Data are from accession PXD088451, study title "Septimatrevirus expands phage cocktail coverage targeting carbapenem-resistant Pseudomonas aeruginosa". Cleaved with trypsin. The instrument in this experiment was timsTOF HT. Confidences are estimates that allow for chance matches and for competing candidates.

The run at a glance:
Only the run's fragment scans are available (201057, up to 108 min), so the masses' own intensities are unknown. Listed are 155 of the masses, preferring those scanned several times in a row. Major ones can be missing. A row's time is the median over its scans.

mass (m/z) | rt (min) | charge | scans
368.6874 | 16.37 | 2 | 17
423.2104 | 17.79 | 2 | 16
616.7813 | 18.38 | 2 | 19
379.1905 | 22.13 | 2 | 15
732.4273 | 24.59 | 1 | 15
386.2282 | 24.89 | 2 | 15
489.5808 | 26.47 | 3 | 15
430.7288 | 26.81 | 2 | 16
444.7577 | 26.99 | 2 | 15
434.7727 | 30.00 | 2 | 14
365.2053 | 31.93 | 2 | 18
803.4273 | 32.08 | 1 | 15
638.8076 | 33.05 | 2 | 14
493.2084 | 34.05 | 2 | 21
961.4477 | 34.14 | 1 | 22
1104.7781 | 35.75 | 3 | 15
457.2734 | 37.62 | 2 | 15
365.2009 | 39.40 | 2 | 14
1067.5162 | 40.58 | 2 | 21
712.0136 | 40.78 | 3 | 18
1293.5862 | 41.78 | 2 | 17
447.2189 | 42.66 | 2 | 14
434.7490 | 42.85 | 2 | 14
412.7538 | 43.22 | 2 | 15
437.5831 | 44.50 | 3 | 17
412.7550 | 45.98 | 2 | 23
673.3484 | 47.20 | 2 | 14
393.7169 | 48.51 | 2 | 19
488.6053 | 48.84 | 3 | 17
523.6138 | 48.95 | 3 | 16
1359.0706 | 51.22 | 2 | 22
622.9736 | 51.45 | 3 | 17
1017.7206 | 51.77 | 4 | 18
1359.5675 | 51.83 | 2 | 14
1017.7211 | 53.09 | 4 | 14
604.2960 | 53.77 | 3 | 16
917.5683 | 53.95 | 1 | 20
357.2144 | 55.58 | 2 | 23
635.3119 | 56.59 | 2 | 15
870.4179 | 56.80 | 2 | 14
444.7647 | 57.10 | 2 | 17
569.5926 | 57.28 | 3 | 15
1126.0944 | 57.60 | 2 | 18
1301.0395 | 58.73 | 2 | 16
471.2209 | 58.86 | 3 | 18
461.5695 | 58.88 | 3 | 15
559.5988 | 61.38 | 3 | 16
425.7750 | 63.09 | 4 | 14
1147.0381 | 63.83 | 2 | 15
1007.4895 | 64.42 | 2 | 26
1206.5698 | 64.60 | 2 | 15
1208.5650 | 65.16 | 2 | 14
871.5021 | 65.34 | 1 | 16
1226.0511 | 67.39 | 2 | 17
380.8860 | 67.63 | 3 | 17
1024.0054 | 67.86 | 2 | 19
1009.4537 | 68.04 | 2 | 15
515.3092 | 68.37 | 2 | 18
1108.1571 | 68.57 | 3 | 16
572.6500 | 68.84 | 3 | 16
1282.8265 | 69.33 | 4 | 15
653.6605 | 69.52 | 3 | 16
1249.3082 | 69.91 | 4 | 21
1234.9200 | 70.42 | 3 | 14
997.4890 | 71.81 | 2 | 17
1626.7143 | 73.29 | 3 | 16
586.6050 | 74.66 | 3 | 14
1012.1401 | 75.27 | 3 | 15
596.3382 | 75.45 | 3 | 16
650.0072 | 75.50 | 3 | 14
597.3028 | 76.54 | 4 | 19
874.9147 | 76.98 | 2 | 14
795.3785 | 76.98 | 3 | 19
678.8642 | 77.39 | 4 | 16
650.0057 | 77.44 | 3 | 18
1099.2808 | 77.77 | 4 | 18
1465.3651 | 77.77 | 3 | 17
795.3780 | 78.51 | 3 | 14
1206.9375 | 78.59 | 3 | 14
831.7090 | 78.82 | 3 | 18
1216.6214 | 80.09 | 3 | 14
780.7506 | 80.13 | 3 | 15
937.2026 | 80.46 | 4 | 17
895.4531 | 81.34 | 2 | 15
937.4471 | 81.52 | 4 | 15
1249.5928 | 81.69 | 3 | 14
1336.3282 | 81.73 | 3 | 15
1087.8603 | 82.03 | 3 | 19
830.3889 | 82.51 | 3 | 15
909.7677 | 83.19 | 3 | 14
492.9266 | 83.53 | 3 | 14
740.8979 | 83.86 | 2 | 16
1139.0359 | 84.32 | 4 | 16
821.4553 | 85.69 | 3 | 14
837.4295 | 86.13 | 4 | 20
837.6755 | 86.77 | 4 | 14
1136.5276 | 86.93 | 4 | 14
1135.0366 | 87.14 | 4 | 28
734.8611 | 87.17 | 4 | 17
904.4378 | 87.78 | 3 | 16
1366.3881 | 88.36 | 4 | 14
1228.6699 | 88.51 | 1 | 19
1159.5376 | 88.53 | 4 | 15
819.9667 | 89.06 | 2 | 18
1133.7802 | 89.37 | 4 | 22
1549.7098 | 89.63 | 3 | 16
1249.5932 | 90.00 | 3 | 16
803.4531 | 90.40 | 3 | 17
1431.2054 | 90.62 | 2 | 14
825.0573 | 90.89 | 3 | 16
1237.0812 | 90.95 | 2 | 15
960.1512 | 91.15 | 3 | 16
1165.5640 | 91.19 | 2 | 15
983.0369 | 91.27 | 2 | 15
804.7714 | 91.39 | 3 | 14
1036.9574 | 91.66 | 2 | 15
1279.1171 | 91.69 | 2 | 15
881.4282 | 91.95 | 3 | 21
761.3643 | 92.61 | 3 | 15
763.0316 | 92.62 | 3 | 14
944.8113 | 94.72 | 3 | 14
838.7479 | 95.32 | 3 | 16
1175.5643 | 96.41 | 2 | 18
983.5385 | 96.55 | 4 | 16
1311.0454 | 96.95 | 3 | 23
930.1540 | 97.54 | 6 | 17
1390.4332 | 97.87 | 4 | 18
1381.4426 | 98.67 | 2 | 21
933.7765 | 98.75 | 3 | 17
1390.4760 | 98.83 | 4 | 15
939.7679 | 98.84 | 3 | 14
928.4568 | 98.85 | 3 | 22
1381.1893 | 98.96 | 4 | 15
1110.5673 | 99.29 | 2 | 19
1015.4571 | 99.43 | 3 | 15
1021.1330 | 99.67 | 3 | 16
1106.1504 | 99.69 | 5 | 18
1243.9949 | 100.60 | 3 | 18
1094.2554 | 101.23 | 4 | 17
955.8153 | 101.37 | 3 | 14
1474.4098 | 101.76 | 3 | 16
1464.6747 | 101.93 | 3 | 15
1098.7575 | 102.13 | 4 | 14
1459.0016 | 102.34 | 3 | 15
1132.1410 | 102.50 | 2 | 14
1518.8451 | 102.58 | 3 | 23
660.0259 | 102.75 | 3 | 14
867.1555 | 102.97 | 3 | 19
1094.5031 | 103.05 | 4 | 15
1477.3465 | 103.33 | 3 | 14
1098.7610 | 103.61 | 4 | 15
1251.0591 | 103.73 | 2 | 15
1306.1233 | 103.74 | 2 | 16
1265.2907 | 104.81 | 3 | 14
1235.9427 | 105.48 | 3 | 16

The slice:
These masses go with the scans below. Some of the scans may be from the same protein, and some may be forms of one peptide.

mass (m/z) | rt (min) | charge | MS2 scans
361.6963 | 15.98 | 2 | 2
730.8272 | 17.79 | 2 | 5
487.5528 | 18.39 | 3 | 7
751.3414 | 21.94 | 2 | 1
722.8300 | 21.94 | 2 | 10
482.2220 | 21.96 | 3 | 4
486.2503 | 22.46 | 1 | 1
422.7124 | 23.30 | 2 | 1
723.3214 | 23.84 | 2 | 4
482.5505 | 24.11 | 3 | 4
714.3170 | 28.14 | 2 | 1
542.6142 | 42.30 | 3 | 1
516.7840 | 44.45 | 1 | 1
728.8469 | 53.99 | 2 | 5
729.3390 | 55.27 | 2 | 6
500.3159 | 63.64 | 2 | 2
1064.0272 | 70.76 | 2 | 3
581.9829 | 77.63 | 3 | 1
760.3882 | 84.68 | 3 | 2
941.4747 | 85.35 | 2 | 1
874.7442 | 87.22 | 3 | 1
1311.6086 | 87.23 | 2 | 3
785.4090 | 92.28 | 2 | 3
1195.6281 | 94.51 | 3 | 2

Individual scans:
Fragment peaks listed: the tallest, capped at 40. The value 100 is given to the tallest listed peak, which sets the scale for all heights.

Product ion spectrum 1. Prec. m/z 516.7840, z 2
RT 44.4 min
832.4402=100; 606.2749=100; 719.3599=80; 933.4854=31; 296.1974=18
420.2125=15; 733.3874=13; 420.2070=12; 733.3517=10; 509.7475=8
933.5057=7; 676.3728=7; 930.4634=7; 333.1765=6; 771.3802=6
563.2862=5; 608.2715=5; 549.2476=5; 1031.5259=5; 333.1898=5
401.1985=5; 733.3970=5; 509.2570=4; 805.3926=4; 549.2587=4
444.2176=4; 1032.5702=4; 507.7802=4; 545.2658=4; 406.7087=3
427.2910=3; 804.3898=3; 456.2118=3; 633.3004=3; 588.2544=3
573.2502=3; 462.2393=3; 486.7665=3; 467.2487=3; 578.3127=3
Matched peaks:
  832.4402 y8
  606.2749 y6
  719.3599 y7
  933.4854 y9
  296.1974 b3-H2O
  420.2070 y4
  333.1765 y3
  549.2476 y5
  507.7802 parent-H2O++
  427.2910 b4
  588.2544 y6-H2O
  467.2487 y9++
Call: VTLLGESGEK
Estimated confidence: 0.99

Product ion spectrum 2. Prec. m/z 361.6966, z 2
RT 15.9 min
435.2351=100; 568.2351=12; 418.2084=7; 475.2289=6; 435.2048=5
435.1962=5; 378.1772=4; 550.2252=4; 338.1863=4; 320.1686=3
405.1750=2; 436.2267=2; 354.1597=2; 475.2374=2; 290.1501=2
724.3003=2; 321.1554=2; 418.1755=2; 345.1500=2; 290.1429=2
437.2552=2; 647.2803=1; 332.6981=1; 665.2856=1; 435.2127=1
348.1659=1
Matched peaks: -
Call: no peptide assigned

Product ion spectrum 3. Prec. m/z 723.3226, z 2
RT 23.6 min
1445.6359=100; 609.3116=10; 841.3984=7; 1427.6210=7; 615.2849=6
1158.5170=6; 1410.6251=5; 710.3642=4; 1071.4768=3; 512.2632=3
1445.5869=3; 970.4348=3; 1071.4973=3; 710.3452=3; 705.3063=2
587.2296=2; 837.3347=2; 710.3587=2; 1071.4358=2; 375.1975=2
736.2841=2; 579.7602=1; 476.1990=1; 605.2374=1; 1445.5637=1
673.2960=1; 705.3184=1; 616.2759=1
Matched peaks:
  1445.6359 parent
  609.3116 y6
  841.3984 y8
  615.2849 y12++
  1158.5170 y11
  512.2632 y5
  970.4348 y9
  1071.4973 y10
  587.2296 b6-H2O
  837.3347 b8
  710.3587 y7
  1071.4358 b10
  375.1975 y4
  736.2841 b7
  579.7602 y11++
  476.1990 b5
  605.2374 b6
Call: TN(deam)ASTEMTPHGGNK
Estimated confidence: 0.98

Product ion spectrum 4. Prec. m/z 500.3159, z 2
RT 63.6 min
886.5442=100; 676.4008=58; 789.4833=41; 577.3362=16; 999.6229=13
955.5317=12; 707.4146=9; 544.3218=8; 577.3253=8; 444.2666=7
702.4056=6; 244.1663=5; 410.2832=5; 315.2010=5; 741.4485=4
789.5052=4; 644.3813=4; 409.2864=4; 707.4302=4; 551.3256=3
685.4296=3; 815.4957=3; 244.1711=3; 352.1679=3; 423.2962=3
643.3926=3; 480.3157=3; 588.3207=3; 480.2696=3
Matched peaks:
  886.5442 y8
  676.4008 y6
  789.4833 y7
  577.3362 y5
  999.6229 parent
  244.1663 y2
  315.2010 y3
  685.4296 b6
  423.2962 b4
Call: LPIVVYAPK
Estimated confidence: 0.99

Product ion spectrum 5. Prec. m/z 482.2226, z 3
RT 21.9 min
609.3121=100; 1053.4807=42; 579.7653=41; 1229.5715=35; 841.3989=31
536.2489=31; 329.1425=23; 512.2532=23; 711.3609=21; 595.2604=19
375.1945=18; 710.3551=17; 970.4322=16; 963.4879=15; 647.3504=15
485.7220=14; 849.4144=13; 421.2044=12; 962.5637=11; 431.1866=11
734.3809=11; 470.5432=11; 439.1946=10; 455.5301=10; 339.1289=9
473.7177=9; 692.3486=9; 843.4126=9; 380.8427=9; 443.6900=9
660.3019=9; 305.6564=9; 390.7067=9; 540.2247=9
Compared with scan 3, this peptide measures about 0.98 Da lighter. The peaks in common include that scan's y4, y5, y6, y7, y8, y9 and y11++.
Matched peaks:
  609.3121 y6
  1053.4807 y10-H2O
  579.7653 y11++
  1229.5715 y12
  841.3989 y8
  536.2489 y10++
  512.2532 y5
  375.1945 y4
  710.3551 y7
  970.4322 y9
  485.7220 y9++
  421.2044 y8++
  692.3486 y7-H2O
Call: TNASTEMTPHGGNK
Estimated confidence: 0.99

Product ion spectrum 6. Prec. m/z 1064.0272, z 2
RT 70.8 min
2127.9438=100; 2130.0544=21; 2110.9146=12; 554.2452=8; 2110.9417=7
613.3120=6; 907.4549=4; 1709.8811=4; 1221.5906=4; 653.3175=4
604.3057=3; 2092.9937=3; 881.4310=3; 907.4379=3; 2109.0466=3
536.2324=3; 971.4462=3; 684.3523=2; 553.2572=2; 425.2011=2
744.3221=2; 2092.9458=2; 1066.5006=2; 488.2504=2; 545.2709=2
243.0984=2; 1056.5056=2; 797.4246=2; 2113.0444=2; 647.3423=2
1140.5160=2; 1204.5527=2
Matched peaks: -
Call: no confident match

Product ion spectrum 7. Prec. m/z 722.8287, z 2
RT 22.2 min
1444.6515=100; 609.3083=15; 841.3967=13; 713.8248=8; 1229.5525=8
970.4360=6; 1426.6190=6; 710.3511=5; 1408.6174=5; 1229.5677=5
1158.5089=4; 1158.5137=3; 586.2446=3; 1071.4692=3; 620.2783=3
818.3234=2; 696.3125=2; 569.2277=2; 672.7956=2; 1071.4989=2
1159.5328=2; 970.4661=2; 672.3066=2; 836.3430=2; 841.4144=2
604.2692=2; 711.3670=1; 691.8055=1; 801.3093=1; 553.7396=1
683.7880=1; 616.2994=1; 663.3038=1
Same neutral mass as scan 5, at another charge and at about the same time. Recurring here: scan 5's y6, y7, y8, y9 and y12.
Matched peaks:
  1444.6515 parent
  609.3083 y6
  841.3967 y8
  713.8248 parent-H2O++
  1229.5525 y12
  970.4360 y9
  710.3511 y7
  1158.5137 y11
  586.2446 b6-H2O
  818.3234 b8-H2O
  1071.4989 y10
  672.3066 y13++
  836.3430 b8
  663.3038 y13-H2O++
Call: TNASTEMTPHGGNK
Estimated confidence: 0.99

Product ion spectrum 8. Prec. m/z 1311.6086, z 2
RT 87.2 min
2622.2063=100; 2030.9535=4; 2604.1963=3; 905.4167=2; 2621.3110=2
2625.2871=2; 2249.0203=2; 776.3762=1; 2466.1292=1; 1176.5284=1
Matched peaks:
  2622.2063 parent
  905.4167 y8
  2249.0203 y20-H2O
  776.3762 y7
  2466.1292 y23
  1176.5284 y11
Call: GVAGAESIFEQLDEAAEEDQGTVEK
Estimated confidence: 0.60

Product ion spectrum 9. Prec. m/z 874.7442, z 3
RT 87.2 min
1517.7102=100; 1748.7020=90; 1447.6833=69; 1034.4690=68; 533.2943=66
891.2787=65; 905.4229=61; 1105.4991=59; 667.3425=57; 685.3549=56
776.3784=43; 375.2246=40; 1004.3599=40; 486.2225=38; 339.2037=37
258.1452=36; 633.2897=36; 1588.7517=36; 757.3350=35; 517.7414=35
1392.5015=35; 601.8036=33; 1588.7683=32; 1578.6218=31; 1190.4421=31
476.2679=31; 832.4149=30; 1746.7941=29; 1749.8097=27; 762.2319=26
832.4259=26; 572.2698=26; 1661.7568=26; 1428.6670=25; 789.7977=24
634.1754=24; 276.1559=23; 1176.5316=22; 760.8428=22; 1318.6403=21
Matched peaks:
  1517.7102 b15
  1034.4690 y9
  533.2943 y5
  905.4229 y8
  1105.4991 y10
  667.3425 b8-H2O
  685.3549 b8
  776.3784 y7
  375.2246 y3
  486.2225 EQLD internal
  258.1452 y2-H2O
  1588.7517 b16
  517.7414 y9++
  476.2679 y4
  832.4149 b9
  572.2698 b7
  1661.7568 y15
  1428.6670 b14-H2O
  276.1559 y2
  1176.5316 y11
Call: GVAGAESIFEQLDEAAEEDQGTVEK
Estimated confidence: 0.99

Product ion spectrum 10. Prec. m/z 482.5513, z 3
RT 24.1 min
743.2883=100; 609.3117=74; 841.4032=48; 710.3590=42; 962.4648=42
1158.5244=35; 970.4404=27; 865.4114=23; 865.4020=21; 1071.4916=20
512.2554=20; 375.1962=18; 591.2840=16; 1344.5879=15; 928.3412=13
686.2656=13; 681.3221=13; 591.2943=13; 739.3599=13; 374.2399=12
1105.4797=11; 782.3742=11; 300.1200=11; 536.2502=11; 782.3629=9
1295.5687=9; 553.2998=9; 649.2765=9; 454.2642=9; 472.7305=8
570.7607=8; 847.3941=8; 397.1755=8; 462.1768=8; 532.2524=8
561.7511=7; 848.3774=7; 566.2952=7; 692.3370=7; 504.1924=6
Same neutral mass as scan 3, at another charge. Shared peaks include scan 3's y4, y5, y6, y7, y8, y9, y10 and y11.
Matched peaks:
  609.3117 y6
  841.4032 y8
  710.3590 y7
  1158.5244 y11
  970.4404 y9
  1071.4916 y10
  512.2554 y5
  375.1962 y4
  1344.5879 y13
  536.2502 y10++
  570.7607 y11-H2O++
Call: TN(deam)ASTEMTPHGGNK
Estimated confidence: 0.90

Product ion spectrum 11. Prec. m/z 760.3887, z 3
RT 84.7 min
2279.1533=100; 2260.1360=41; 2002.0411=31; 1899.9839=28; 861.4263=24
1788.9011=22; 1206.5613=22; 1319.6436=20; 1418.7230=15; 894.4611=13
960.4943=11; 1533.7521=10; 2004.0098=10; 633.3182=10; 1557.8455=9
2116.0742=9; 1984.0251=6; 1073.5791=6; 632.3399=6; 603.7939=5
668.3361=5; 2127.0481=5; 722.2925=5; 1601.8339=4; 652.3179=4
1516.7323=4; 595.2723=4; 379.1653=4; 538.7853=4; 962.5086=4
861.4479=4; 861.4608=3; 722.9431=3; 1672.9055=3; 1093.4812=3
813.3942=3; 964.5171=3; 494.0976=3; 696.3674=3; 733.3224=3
Matched peaks: -
Call: not identified

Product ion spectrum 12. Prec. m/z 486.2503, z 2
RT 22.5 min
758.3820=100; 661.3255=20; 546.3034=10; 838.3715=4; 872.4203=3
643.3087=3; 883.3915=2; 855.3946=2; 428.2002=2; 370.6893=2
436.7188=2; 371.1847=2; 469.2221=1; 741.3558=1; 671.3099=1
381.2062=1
Matched peaks:
  758.3820 y7
  661.3255 y6
  546.3034 y5
  872.4203 y8
  643.3087 y6-H2O
  855.3946 y8-NH3
  428.2002 y8-NH3++
  370.6893 y7-H2O++
  436.7188 y8++
  371.1847 y7-NH3++
  741.3558 y7-NH3
Call: VNPDGSQVR
Estimated confidence: 0.99

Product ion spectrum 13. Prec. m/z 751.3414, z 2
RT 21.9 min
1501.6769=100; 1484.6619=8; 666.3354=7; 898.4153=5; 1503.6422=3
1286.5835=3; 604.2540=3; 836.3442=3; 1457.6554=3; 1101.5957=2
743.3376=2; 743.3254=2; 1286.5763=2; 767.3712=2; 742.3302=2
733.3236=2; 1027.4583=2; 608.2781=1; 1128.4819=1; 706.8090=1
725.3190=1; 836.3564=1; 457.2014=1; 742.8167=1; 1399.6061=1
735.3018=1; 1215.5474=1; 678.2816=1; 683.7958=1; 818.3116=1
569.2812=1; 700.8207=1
Relative to scan 5, the neutral mass is about 57.02 Da heavier. Shifted by that mass: scan 5's y5 to 569.2812, y6 to 666.3354, y7 to 767.3712, y8 to 898.4153, y9 to 1027.4583.
Matched peaks:
  1501.6769 parent
  666.3354 y6
  898.4153 y8
  604.2540 b6
  836.3442 b8
  1286.5763 y12
  767.3712 y7
  742.3302 parent-H2O++
  1027.4583 y9
  608.2781 y11++
  457.2014 b5-H2O
  742.8167 parent-NH3++
  735.3018 b7
  1215.5474 y11
  678.2816 b13++
  569.2812 y5
  700.8207 y13++
Call: TNASTEMTPH(cam)GGNK
Estimated confidence: 0.70

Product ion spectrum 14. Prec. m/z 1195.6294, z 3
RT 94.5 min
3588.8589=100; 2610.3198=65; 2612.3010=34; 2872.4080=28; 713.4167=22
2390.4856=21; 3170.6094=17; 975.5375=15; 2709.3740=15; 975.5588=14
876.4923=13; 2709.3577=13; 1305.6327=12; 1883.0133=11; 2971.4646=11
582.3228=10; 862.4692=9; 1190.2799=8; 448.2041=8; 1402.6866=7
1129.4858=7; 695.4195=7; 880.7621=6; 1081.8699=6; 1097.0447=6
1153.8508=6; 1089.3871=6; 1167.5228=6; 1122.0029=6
Matched peaks:
  2610.3198 y25
  2612.3010 b25
  2872.4080 y27
  713.4167 b7
  3170.6094 y30
  2709.3740 y26
  975.5588 b9
  876.4923 b8
  1305.6327 y25++
  1883.0133 y18
  2971.4646 y28
  582.3228 y11-H2O++
  695.4195 b7-H2O
Call: ITSIQAVYVPADDLTDPSPATTFAHLDATVVLSR
Estimated confidence: 0.60

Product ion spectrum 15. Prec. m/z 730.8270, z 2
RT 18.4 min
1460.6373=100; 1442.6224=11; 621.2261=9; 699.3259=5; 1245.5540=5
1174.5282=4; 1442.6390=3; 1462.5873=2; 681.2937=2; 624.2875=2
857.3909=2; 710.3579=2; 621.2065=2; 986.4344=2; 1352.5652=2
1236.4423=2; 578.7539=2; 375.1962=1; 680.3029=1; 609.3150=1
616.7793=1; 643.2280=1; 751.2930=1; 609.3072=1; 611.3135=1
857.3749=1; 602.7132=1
Relative to scan 5, this peptide measures about 15.99 Da heavier. Shared peaks include that scan's y4, y6 and y7. Moved by the same mass: scan 5's y8 to 857.3909, y9 to 986.4344, y12 to 1245.5540.
Matched peaks:
  1460.6373 parent
  1245.5540 y12
  1174.5282 y11
  857.3909 y8
  710.3579 y7
  986.4344 y9
  578.7539 y11-H2O++
  375.1962 y4
  680.3029 y13++
  751.2930 b7
  609.3072 y6
Call: TNASTEM(ox)TPHGGNK
Estimated confidence: 0.90

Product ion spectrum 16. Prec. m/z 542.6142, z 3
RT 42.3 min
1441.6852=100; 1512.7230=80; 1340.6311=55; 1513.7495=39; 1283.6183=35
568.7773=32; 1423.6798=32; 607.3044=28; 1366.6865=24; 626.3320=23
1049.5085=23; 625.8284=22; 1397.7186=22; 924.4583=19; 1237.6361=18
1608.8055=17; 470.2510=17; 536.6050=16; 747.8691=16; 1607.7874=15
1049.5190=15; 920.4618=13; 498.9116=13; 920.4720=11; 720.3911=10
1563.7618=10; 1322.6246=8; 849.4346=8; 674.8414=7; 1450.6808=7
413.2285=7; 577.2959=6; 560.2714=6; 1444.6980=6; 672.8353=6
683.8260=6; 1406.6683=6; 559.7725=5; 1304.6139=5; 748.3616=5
Matched peaks:
  1441.6852 y13
  1512.7230 y14
  1340.6311 y12
  1283.6183 y11
  568.7773 y10++
  1423.6798 y13-H2O
  607.3044 y5
  1049.5085 y9
  470.2510 y4
  536.6050 parent-H2O+++
  747.8691 y14-H2O++
  920.4720 y8
  720.3911 y6
  1322.6246 y12-H2O
  849.4346 y7
  413.2285 y3
  577.2959 b6
  560.2714 y10-NH3++
  559.7725 y10-H2O++
  748.3616 y14-NH3++
Call: IATGFSEAELHGHTR
Estimated confidence: 0.90
Probable second peptide in the scan: IFEANKPMLSHPDK, 3+, precursor 542.95. Ions: y8 924.4583, y11 1237.6361, y12 1366.6865, y13 1513.7495

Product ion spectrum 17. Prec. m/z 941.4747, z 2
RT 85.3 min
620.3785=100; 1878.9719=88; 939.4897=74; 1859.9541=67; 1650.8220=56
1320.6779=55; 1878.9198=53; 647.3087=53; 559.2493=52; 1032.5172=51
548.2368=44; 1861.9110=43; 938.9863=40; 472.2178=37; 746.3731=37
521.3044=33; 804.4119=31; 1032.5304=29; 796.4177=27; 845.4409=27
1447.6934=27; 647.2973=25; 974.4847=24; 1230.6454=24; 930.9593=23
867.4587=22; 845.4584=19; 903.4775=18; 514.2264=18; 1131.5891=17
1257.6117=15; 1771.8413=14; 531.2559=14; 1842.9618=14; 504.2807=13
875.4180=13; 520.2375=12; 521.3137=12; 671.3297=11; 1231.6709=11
Matched peaks:
  1650.8220 y16
  1320.6779 y13
  1878.9198 parent
  559.2493 b5
  472.2178 b4
  796.4177 y7
  1447.6934 y15-NH3
  930.9593 parent-H2O++
  867.4587 y8
  531.2559 a5
Call: DIWGSPGDALASTANYLK selected as M+3
Estimated confidence: 0.85

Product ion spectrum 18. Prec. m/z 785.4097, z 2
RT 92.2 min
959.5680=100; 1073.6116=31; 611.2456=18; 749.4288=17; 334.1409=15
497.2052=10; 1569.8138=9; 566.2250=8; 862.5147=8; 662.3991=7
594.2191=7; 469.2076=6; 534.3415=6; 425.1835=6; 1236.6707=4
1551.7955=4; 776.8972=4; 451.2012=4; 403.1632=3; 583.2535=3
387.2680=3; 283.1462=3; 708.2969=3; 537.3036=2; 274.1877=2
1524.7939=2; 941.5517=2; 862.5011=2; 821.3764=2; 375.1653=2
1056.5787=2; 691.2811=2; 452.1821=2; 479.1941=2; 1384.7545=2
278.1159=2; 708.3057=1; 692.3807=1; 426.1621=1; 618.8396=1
Matched peaks:
  959.5680 y8
  1073.6116 y9
  611.2456 b5
  749.4288 y6
  334.1409 b3
  497.2052 b4
  1569.8138 parent
  862.5147 y7
  662.3991 y5
  594.2191 b5-NH3
  469.2076 a4
  534.3415 y4
  425.1835 FYN internal
  1236.6707 y10
  776.8972 parent-NH3++
  583.2535 a5
  387.2680 y3
  708.2969 b6
  537.3036 y9++
  274.1877 y2
  941.5517 y8-H2O
  821.3764 b7
  375.1653 YNP internal
  1056.5787 y9-NH3
  691.2811 b6-NH3
  479.1941 b4-H2O
  278.1159 YN internal
  692.3807 y11++
  618.8396 y10++
Call: ADFYNPLSQFIVR
Estimated confidence: 0.99

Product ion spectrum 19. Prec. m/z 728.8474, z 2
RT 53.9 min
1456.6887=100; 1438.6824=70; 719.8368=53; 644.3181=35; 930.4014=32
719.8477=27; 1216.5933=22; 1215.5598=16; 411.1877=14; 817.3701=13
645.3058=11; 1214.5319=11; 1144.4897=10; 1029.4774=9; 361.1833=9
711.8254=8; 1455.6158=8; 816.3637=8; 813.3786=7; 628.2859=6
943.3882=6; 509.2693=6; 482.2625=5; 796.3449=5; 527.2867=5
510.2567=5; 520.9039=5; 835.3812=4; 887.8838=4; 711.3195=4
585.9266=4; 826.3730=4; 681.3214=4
Matched peaks:
  1456.6887 parent
  719.8368 parent-H2O++
  644.3181 y5
  930.4014 y8
  1215.5598 y11
  411.1877 b4-NH3
  1144.4897 y10
  1029.4774 y9
  361.1833 y3
  816.3637 y7
  813.3786 b8
  509.2693 b5-H2O
  796.3449 b8-NH3
  527.2867 b5
  510.2567 b5-NH3
  681.3214 b7-NH3
Call: QLADVNGDPWEGR
Estimated confidence: 0.99

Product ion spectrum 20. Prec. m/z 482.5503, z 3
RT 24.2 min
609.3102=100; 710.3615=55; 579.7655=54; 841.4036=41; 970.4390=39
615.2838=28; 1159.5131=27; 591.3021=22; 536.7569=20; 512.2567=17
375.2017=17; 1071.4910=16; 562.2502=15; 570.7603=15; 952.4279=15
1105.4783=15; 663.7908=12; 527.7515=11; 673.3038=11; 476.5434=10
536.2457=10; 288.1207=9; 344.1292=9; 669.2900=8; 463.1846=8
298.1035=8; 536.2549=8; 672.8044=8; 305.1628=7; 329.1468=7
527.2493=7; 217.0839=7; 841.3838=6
The same neutral mass as scan 3, at another charge. Recurring here: scan 3's y5, y6, y7, y8, y9, y10, y11++ and y12++.
Matched peaks:
  609.3102 y6
  710.3615 y7
  579.7655 y11++
  841.4036 y8
  970.4390 y9
  615.2838 y12++
  512.2567 y5
  375.2017 y4
  1071.4910 y10
  570.7603 y11-H2O++
  952.4279 y9-H2O
  663.7908 y13-H2O++
  673.3038 y13++ isotope
  476.5434 parent-H2O+++
  536.2457 y10++
  288.1207 b3
  463.1846 TEMT internal
  672.8044 y13++
  305.1628 y6++
  527.2493 y10-H2O++
  217.0839 b2
Call: TN(deam)ASTEMTPHGGNK
Estimated confidence: 0.99

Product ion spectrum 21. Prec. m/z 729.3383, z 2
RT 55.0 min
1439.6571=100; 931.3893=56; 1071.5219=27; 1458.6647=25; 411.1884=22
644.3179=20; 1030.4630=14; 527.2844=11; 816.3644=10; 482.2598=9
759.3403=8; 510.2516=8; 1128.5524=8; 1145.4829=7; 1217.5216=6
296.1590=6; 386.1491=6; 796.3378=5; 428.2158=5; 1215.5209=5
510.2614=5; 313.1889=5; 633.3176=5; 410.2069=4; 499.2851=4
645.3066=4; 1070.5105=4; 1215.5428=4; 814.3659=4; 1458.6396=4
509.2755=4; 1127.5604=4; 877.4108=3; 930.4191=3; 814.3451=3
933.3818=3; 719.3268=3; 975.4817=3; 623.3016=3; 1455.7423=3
Compared with scan 19, this peptide measures about 0.98 Da heavier. Shared peaks include scan 19's b5, y5 and y7. Shifted by that mass: scan 19's b8 to 814.3659, y8 to 931.3893, y9 to 1030.4630, y10 to 1145.4829.
Matched peaks:
  931.3893 y8
  411.1884 b4-NH3
  644.3179 y5
  1030.4630 y9
  527.2844 b5
  816.3644 y7
  759.3403 y6
  510.2516 b5-NH3
  1145.4829 y10
  296.1590 b3-NH3
  796.3378 b8-H2O
  428.2158 b4
  313.1889 b3
  410.2069 b4-H2O
  814.3659 b8
  509.2755 b5-H2O
Call: QLADVN(deam)GDPWEGR
Estimated confidence: 0.99

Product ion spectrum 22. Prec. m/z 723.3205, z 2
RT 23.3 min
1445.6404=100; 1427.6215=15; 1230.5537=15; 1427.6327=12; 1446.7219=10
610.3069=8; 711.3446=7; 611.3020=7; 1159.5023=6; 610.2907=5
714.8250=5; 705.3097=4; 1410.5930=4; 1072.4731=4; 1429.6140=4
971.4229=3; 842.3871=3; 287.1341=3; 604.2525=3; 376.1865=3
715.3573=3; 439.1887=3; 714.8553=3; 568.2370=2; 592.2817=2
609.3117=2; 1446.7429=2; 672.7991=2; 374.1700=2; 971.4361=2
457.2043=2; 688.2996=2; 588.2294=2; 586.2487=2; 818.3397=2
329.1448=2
Against scan 5, this peptide measures about 0.98 Da heavier. Shifted by that mass: that scan's y6 to 610.2907, y7 to 711.3446, y8 to 842.3871, y9 to 971.4229, y12 to 1230.5537.
Matched peaks:
  1445.6404 parent
  1230.5537 y12
  711.3446 y7
  1159.5023 y11
  610.2907 y6
  1072.4731 y10
  971.4229 y9
  842.3871 y8
  287.1341 b3
  604.2525 b6
  376.1865 y4
  672.7991 y13++
  374.1700 b4
  457.2043 b5-H2O
  586.2487 b6-H2O
  818.3397 b8-H2O
Call: TNASTEMTPHGGN(deam)K
Estimated confidence: 0.95

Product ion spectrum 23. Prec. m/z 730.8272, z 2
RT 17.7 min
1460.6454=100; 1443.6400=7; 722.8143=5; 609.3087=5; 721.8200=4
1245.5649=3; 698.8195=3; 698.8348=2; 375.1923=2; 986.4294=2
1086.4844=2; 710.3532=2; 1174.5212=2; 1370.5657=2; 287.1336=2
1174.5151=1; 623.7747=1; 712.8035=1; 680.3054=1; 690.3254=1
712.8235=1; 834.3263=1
The same precursor as scan 15. The peaks in common include that scan's y4, y6, y7, y9, y11, y12 and y13++.
Matched peaks:
  1460.6454 parent
  609.3087 y6
  721.8200 parent-H2O++
  1245.5649 y12
  698.8195 parent-CH4SO++
  375.1923 y4
  986.4294 y9
  710.3532 y7
  287.1336 b3
  1174.5151 y11
  680.3054 y13++
  834.3263 b8-H2O
Call: TNASTEM(ox)TPHGGNK
Estimated confidence: 0.99

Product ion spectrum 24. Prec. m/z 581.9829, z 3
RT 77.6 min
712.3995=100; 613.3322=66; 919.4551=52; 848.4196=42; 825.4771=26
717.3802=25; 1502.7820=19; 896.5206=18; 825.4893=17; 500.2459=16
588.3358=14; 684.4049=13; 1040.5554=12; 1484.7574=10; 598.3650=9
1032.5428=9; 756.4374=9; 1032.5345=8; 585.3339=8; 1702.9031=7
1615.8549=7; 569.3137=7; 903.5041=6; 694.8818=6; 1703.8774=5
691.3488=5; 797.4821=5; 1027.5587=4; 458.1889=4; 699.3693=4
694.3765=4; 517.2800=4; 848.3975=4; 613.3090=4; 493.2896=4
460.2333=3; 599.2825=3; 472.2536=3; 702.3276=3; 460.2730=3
Matched peaks:
  712.3995 b6
  613.3322 b5
  919.4551 y8
  848.4196 y7
  825.4771 b7
  717.3802 y6
  896.5206 b8
  500.2459 b4
  588.3358 y5
  684.4049 a6
  1484.7574 b13
  1032.5428 y9
  585.3339 a5
  1027.5587 b9
  458.1889 EQEA internal
  699.3693 y6-H2O
  460.2333 y8++
  472.2536 a4
  460.2730 y4
Call: RVDELVIAMEQEAIK
Estimated confidence: 0.99

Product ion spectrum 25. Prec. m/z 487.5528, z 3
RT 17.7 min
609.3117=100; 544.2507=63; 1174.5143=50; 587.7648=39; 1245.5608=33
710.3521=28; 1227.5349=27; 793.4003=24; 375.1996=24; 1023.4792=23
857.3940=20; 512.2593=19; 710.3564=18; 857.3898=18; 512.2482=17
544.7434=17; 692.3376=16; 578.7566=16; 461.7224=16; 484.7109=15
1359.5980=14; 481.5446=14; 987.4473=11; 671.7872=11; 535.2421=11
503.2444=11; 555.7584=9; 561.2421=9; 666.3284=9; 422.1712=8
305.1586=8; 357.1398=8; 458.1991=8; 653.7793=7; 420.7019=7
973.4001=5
Same neutral mass as scan 15, in a different charge state. Recurring here: scan 15's y4, y6, y7, y8, y11 and y12.
Matched peaks:
  609.3117 y6
  544.2507 y10++
  1174.5143 y11
  587.7648 y11++
  1245.5608 y12
  1227.5349 y12-H2O
  793.4003 y8-CH4SO
  375.1996 y4
  857.3940 y8
  512.2593 y5
  710.3564 y7
  512.2482 y10-CH4SO++
  692.3376 y7-H2O
  578.7566 y11-H2O++
  484.7109 y9-H2O++
  1359.5980 y13
  481.5446 parent-H2O+++
  671.7872 y13-NH3++
  535.2421 y10-H2O++
  305.1586 y6++
  357.1398 b4-NH3
Call: TNASTEM(ox)TPHGGNK
Estimated confidence: 0.99

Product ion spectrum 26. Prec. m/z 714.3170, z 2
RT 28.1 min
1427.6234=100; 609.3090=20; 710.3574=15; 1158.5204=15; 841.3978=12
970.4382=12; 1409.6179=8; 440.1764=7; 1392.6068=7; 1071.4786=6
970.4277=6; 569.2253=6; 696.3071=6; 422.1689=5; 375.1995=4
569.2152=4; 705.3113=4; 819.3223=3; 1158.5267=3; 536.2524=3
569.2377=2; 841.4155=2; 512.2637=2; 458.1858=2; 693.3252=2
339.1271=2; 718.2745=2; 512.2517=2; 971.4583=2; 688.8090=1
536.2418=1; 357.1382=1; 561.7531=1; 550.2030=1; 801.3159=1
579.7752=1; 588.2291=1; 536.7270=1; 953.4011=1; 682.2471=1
Compared with scan 7, this peptide measures about 17.02 Da lighter. Shared peaks include scan 7's y6, y7, y8, y9, y10 and y11. Moved by the same mass: that scan's b8 to 819.3223.
Matched peaks:
  1427.6234 parent
  609.3090 y6
  710.3574 y7
  1158.5204 y11
  841.3978 y8
  970.4382 y9
  440.1764 b5-H2O
  1071.4786 y10
  375.1995 y4
  569.2152 b6-H2O
  705.3113 parent-H2O++
  819.3223 b8
  536.2524 y10++
  458.1858 b5
  693.3252 y7-NH3
  339.1271 b4-H2O
  718.2745 b7
  512.2517 y5
  357.1382 b4
  801.3159 b8-H2O
  579.7752 y11++
  953.4011 y9-NH3
Call: TN(-nh3)ASTEMTPHGGNK
Estimated confidence: 0.70

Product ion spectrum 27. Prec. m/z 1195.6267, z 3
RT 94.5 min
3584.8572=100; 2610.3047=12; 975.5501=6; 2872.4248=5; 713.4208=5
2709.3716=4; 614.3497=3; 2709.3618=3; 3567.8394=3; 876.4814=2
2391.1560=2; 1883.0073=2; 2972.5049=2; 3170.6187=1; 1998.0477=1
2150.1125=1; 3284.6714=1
Matched peaks:
  3584.8572 parent
  2610.3047 y25
  975.5501 b9
  2872.4248 y27
  713.4208 b7
  2709.3716 y26
  614.3497 b6
  876.4814 b8
  1883.0073 y18
  3170.6187 y30
  1998.0477 y19
Call: ITSIQAVYVPADDLTDPSPATTFAHLDATVVLSR
Estimated confidence: 0.60

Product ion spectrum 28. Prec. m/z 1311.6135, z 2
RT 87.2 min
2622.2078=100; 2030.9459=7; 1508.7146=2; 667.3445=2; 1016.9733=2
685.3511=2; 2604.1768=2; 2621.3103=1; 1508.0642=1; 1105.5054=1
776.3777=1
Same neutral mass as scan 9, at another charge and at about the same time. The peaks in common include scan 9's b8, y7 and y10.
Matched peaks:
  2622.2078 parent
  667.3445 b8-H2O
  1016.9733 y18-H2O++
  685.3511 b8
  1105.5054 y10
  776.3777 y7
Call: GVAGAESIFEQLDEAAEEDQGTVEK
Estimated confidence: 0.60

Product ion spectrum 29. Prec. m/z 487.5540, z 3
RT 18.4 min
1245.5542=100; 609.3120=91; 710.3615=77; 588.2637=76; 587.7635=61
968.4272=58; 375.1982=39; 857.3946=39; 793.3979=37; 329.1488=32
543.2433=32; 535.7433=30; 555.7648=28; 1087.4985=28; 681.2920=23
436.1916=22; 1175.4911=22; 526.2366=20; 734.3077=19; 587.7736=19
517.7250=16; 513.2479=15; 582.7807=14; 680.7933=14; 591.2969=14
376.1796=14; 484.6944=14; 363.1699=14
Same neutral mass as scan 23, in a different charge state. The peaks in common include that scan's y4, y6, y7 and y12.
Matched peaks:
  1245.5542 y12
  609.3120 y6
  710.3615 y7
  588.2637 y11++ isotope
  587.7635 y11++
  968.4272 y9-H2O
  375.1982 y4
  857.3946 y8
  793.3979 y8-CH4SO
  555.7648 y11-CH4SO++
  1087.4985 y10
Call: TNASTEM(ox)TPHGGNK
Estimated confidence: 0.99

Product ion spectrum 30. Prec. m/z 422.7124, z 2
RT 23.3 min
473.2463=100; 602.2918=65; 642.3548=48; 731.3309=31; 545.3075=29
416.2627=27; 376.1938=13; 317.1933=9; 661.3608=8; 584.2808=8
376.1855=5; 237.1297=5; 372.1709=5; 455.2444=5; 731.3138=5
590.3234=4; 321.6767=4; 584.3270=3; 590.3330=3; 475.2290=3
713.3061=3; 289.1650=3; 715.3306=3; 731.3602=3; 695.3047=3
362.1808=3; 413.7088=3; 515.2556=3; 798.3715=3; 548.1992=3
Matched peaks:
  473.2463 y5
  602.2918 y6
  731.3309 y7
  376.1938 y4
  584.2808 y6-H2O
  237.1297 y5++
  372.1709 b3
  455.2444 y5-H2O
  289.1650 y3
  413.7088 parent-H2O++
Call: LEEPSGGR
Estimated confidence: 0.99

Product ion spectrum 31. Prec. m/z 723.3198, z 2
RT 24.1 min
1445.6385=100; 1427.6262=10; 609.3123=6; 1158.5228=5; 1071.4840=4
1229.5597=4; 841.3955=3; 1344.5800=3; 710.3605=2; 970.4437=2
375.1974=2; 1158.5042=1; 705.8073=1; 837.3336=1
Same neutral mass as scan 20, at another charge and at about the same time. Shared peaks include scan 20's y4, y6, y7, y8, y9 and y10.
Matched peaks:
  1445.6385 parent
  609.3123 y6
  1158.5228 y11
  1071.4840 y10
  1229.5597 y12
  841.3955 y8
  1344.5800 y13
  710.3605 y7
  970.4437 y9
  375.1974 y4
  837.3336 b8
Call: TN(deam)ASTEMTPHGGNK
Estimated confidence: 0.98

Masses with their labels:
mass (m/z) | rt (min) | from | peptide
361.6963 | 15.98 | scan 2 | unknown
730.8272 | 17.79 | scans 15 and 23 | TNASTEM(ox)TPHGGNK
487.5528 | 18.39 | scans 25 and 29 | TNASTEM(ox)TPHGGNK
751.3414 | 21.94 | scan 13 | TNASTEMTPH(cam)GGNK (uncertain)
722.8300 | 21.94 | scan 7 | TNASTEMTPHGGNK
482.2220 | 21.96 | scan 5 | TNASTEMTPHGGNK
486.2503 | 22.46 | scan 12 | VNPDGSQVR
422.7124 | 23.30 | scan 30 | LEEPSGGR
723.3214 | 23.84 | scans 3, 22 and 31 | TN(deam)ASTEMTPHGGNK
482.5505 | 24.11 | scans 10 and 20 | TN(deam)ASTEMTPHGGNK
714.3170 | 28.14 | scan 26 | TN(-nh3)ASTEMTPHGGNK (uncertain)
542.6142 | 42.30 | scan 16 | IATGFSEAELHGHTR
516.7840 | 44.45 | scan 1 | VTLLGESGEK
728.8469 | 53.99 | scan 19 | QLADVNGDPWEGR
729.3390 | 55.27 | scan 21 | QLADVN(deam)GDPWEGR
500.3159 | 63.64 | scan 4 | LPIVVYAPK
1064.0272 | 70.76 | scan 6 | unknown
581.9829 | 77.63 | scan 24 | RVDELVIAMEQEAIK
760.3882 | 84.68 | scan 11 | unknown
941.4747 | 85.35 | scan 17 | DIWGSPGDALASTANYLK selected as M+3
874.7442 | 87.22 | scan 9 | GVAGAESIFEQLDEAAEEDQGTVEK
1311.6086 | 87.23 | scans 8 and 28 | GVAGAESIFEQLDEAAEEDQGTVEK (uncertain)
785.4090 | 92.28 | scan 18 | ADFYNPLSQFIVR
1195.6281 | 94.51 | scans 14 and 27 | ITSIQAVYVPADDLTDPSPATTFAHLDATVVLSR (uncertain)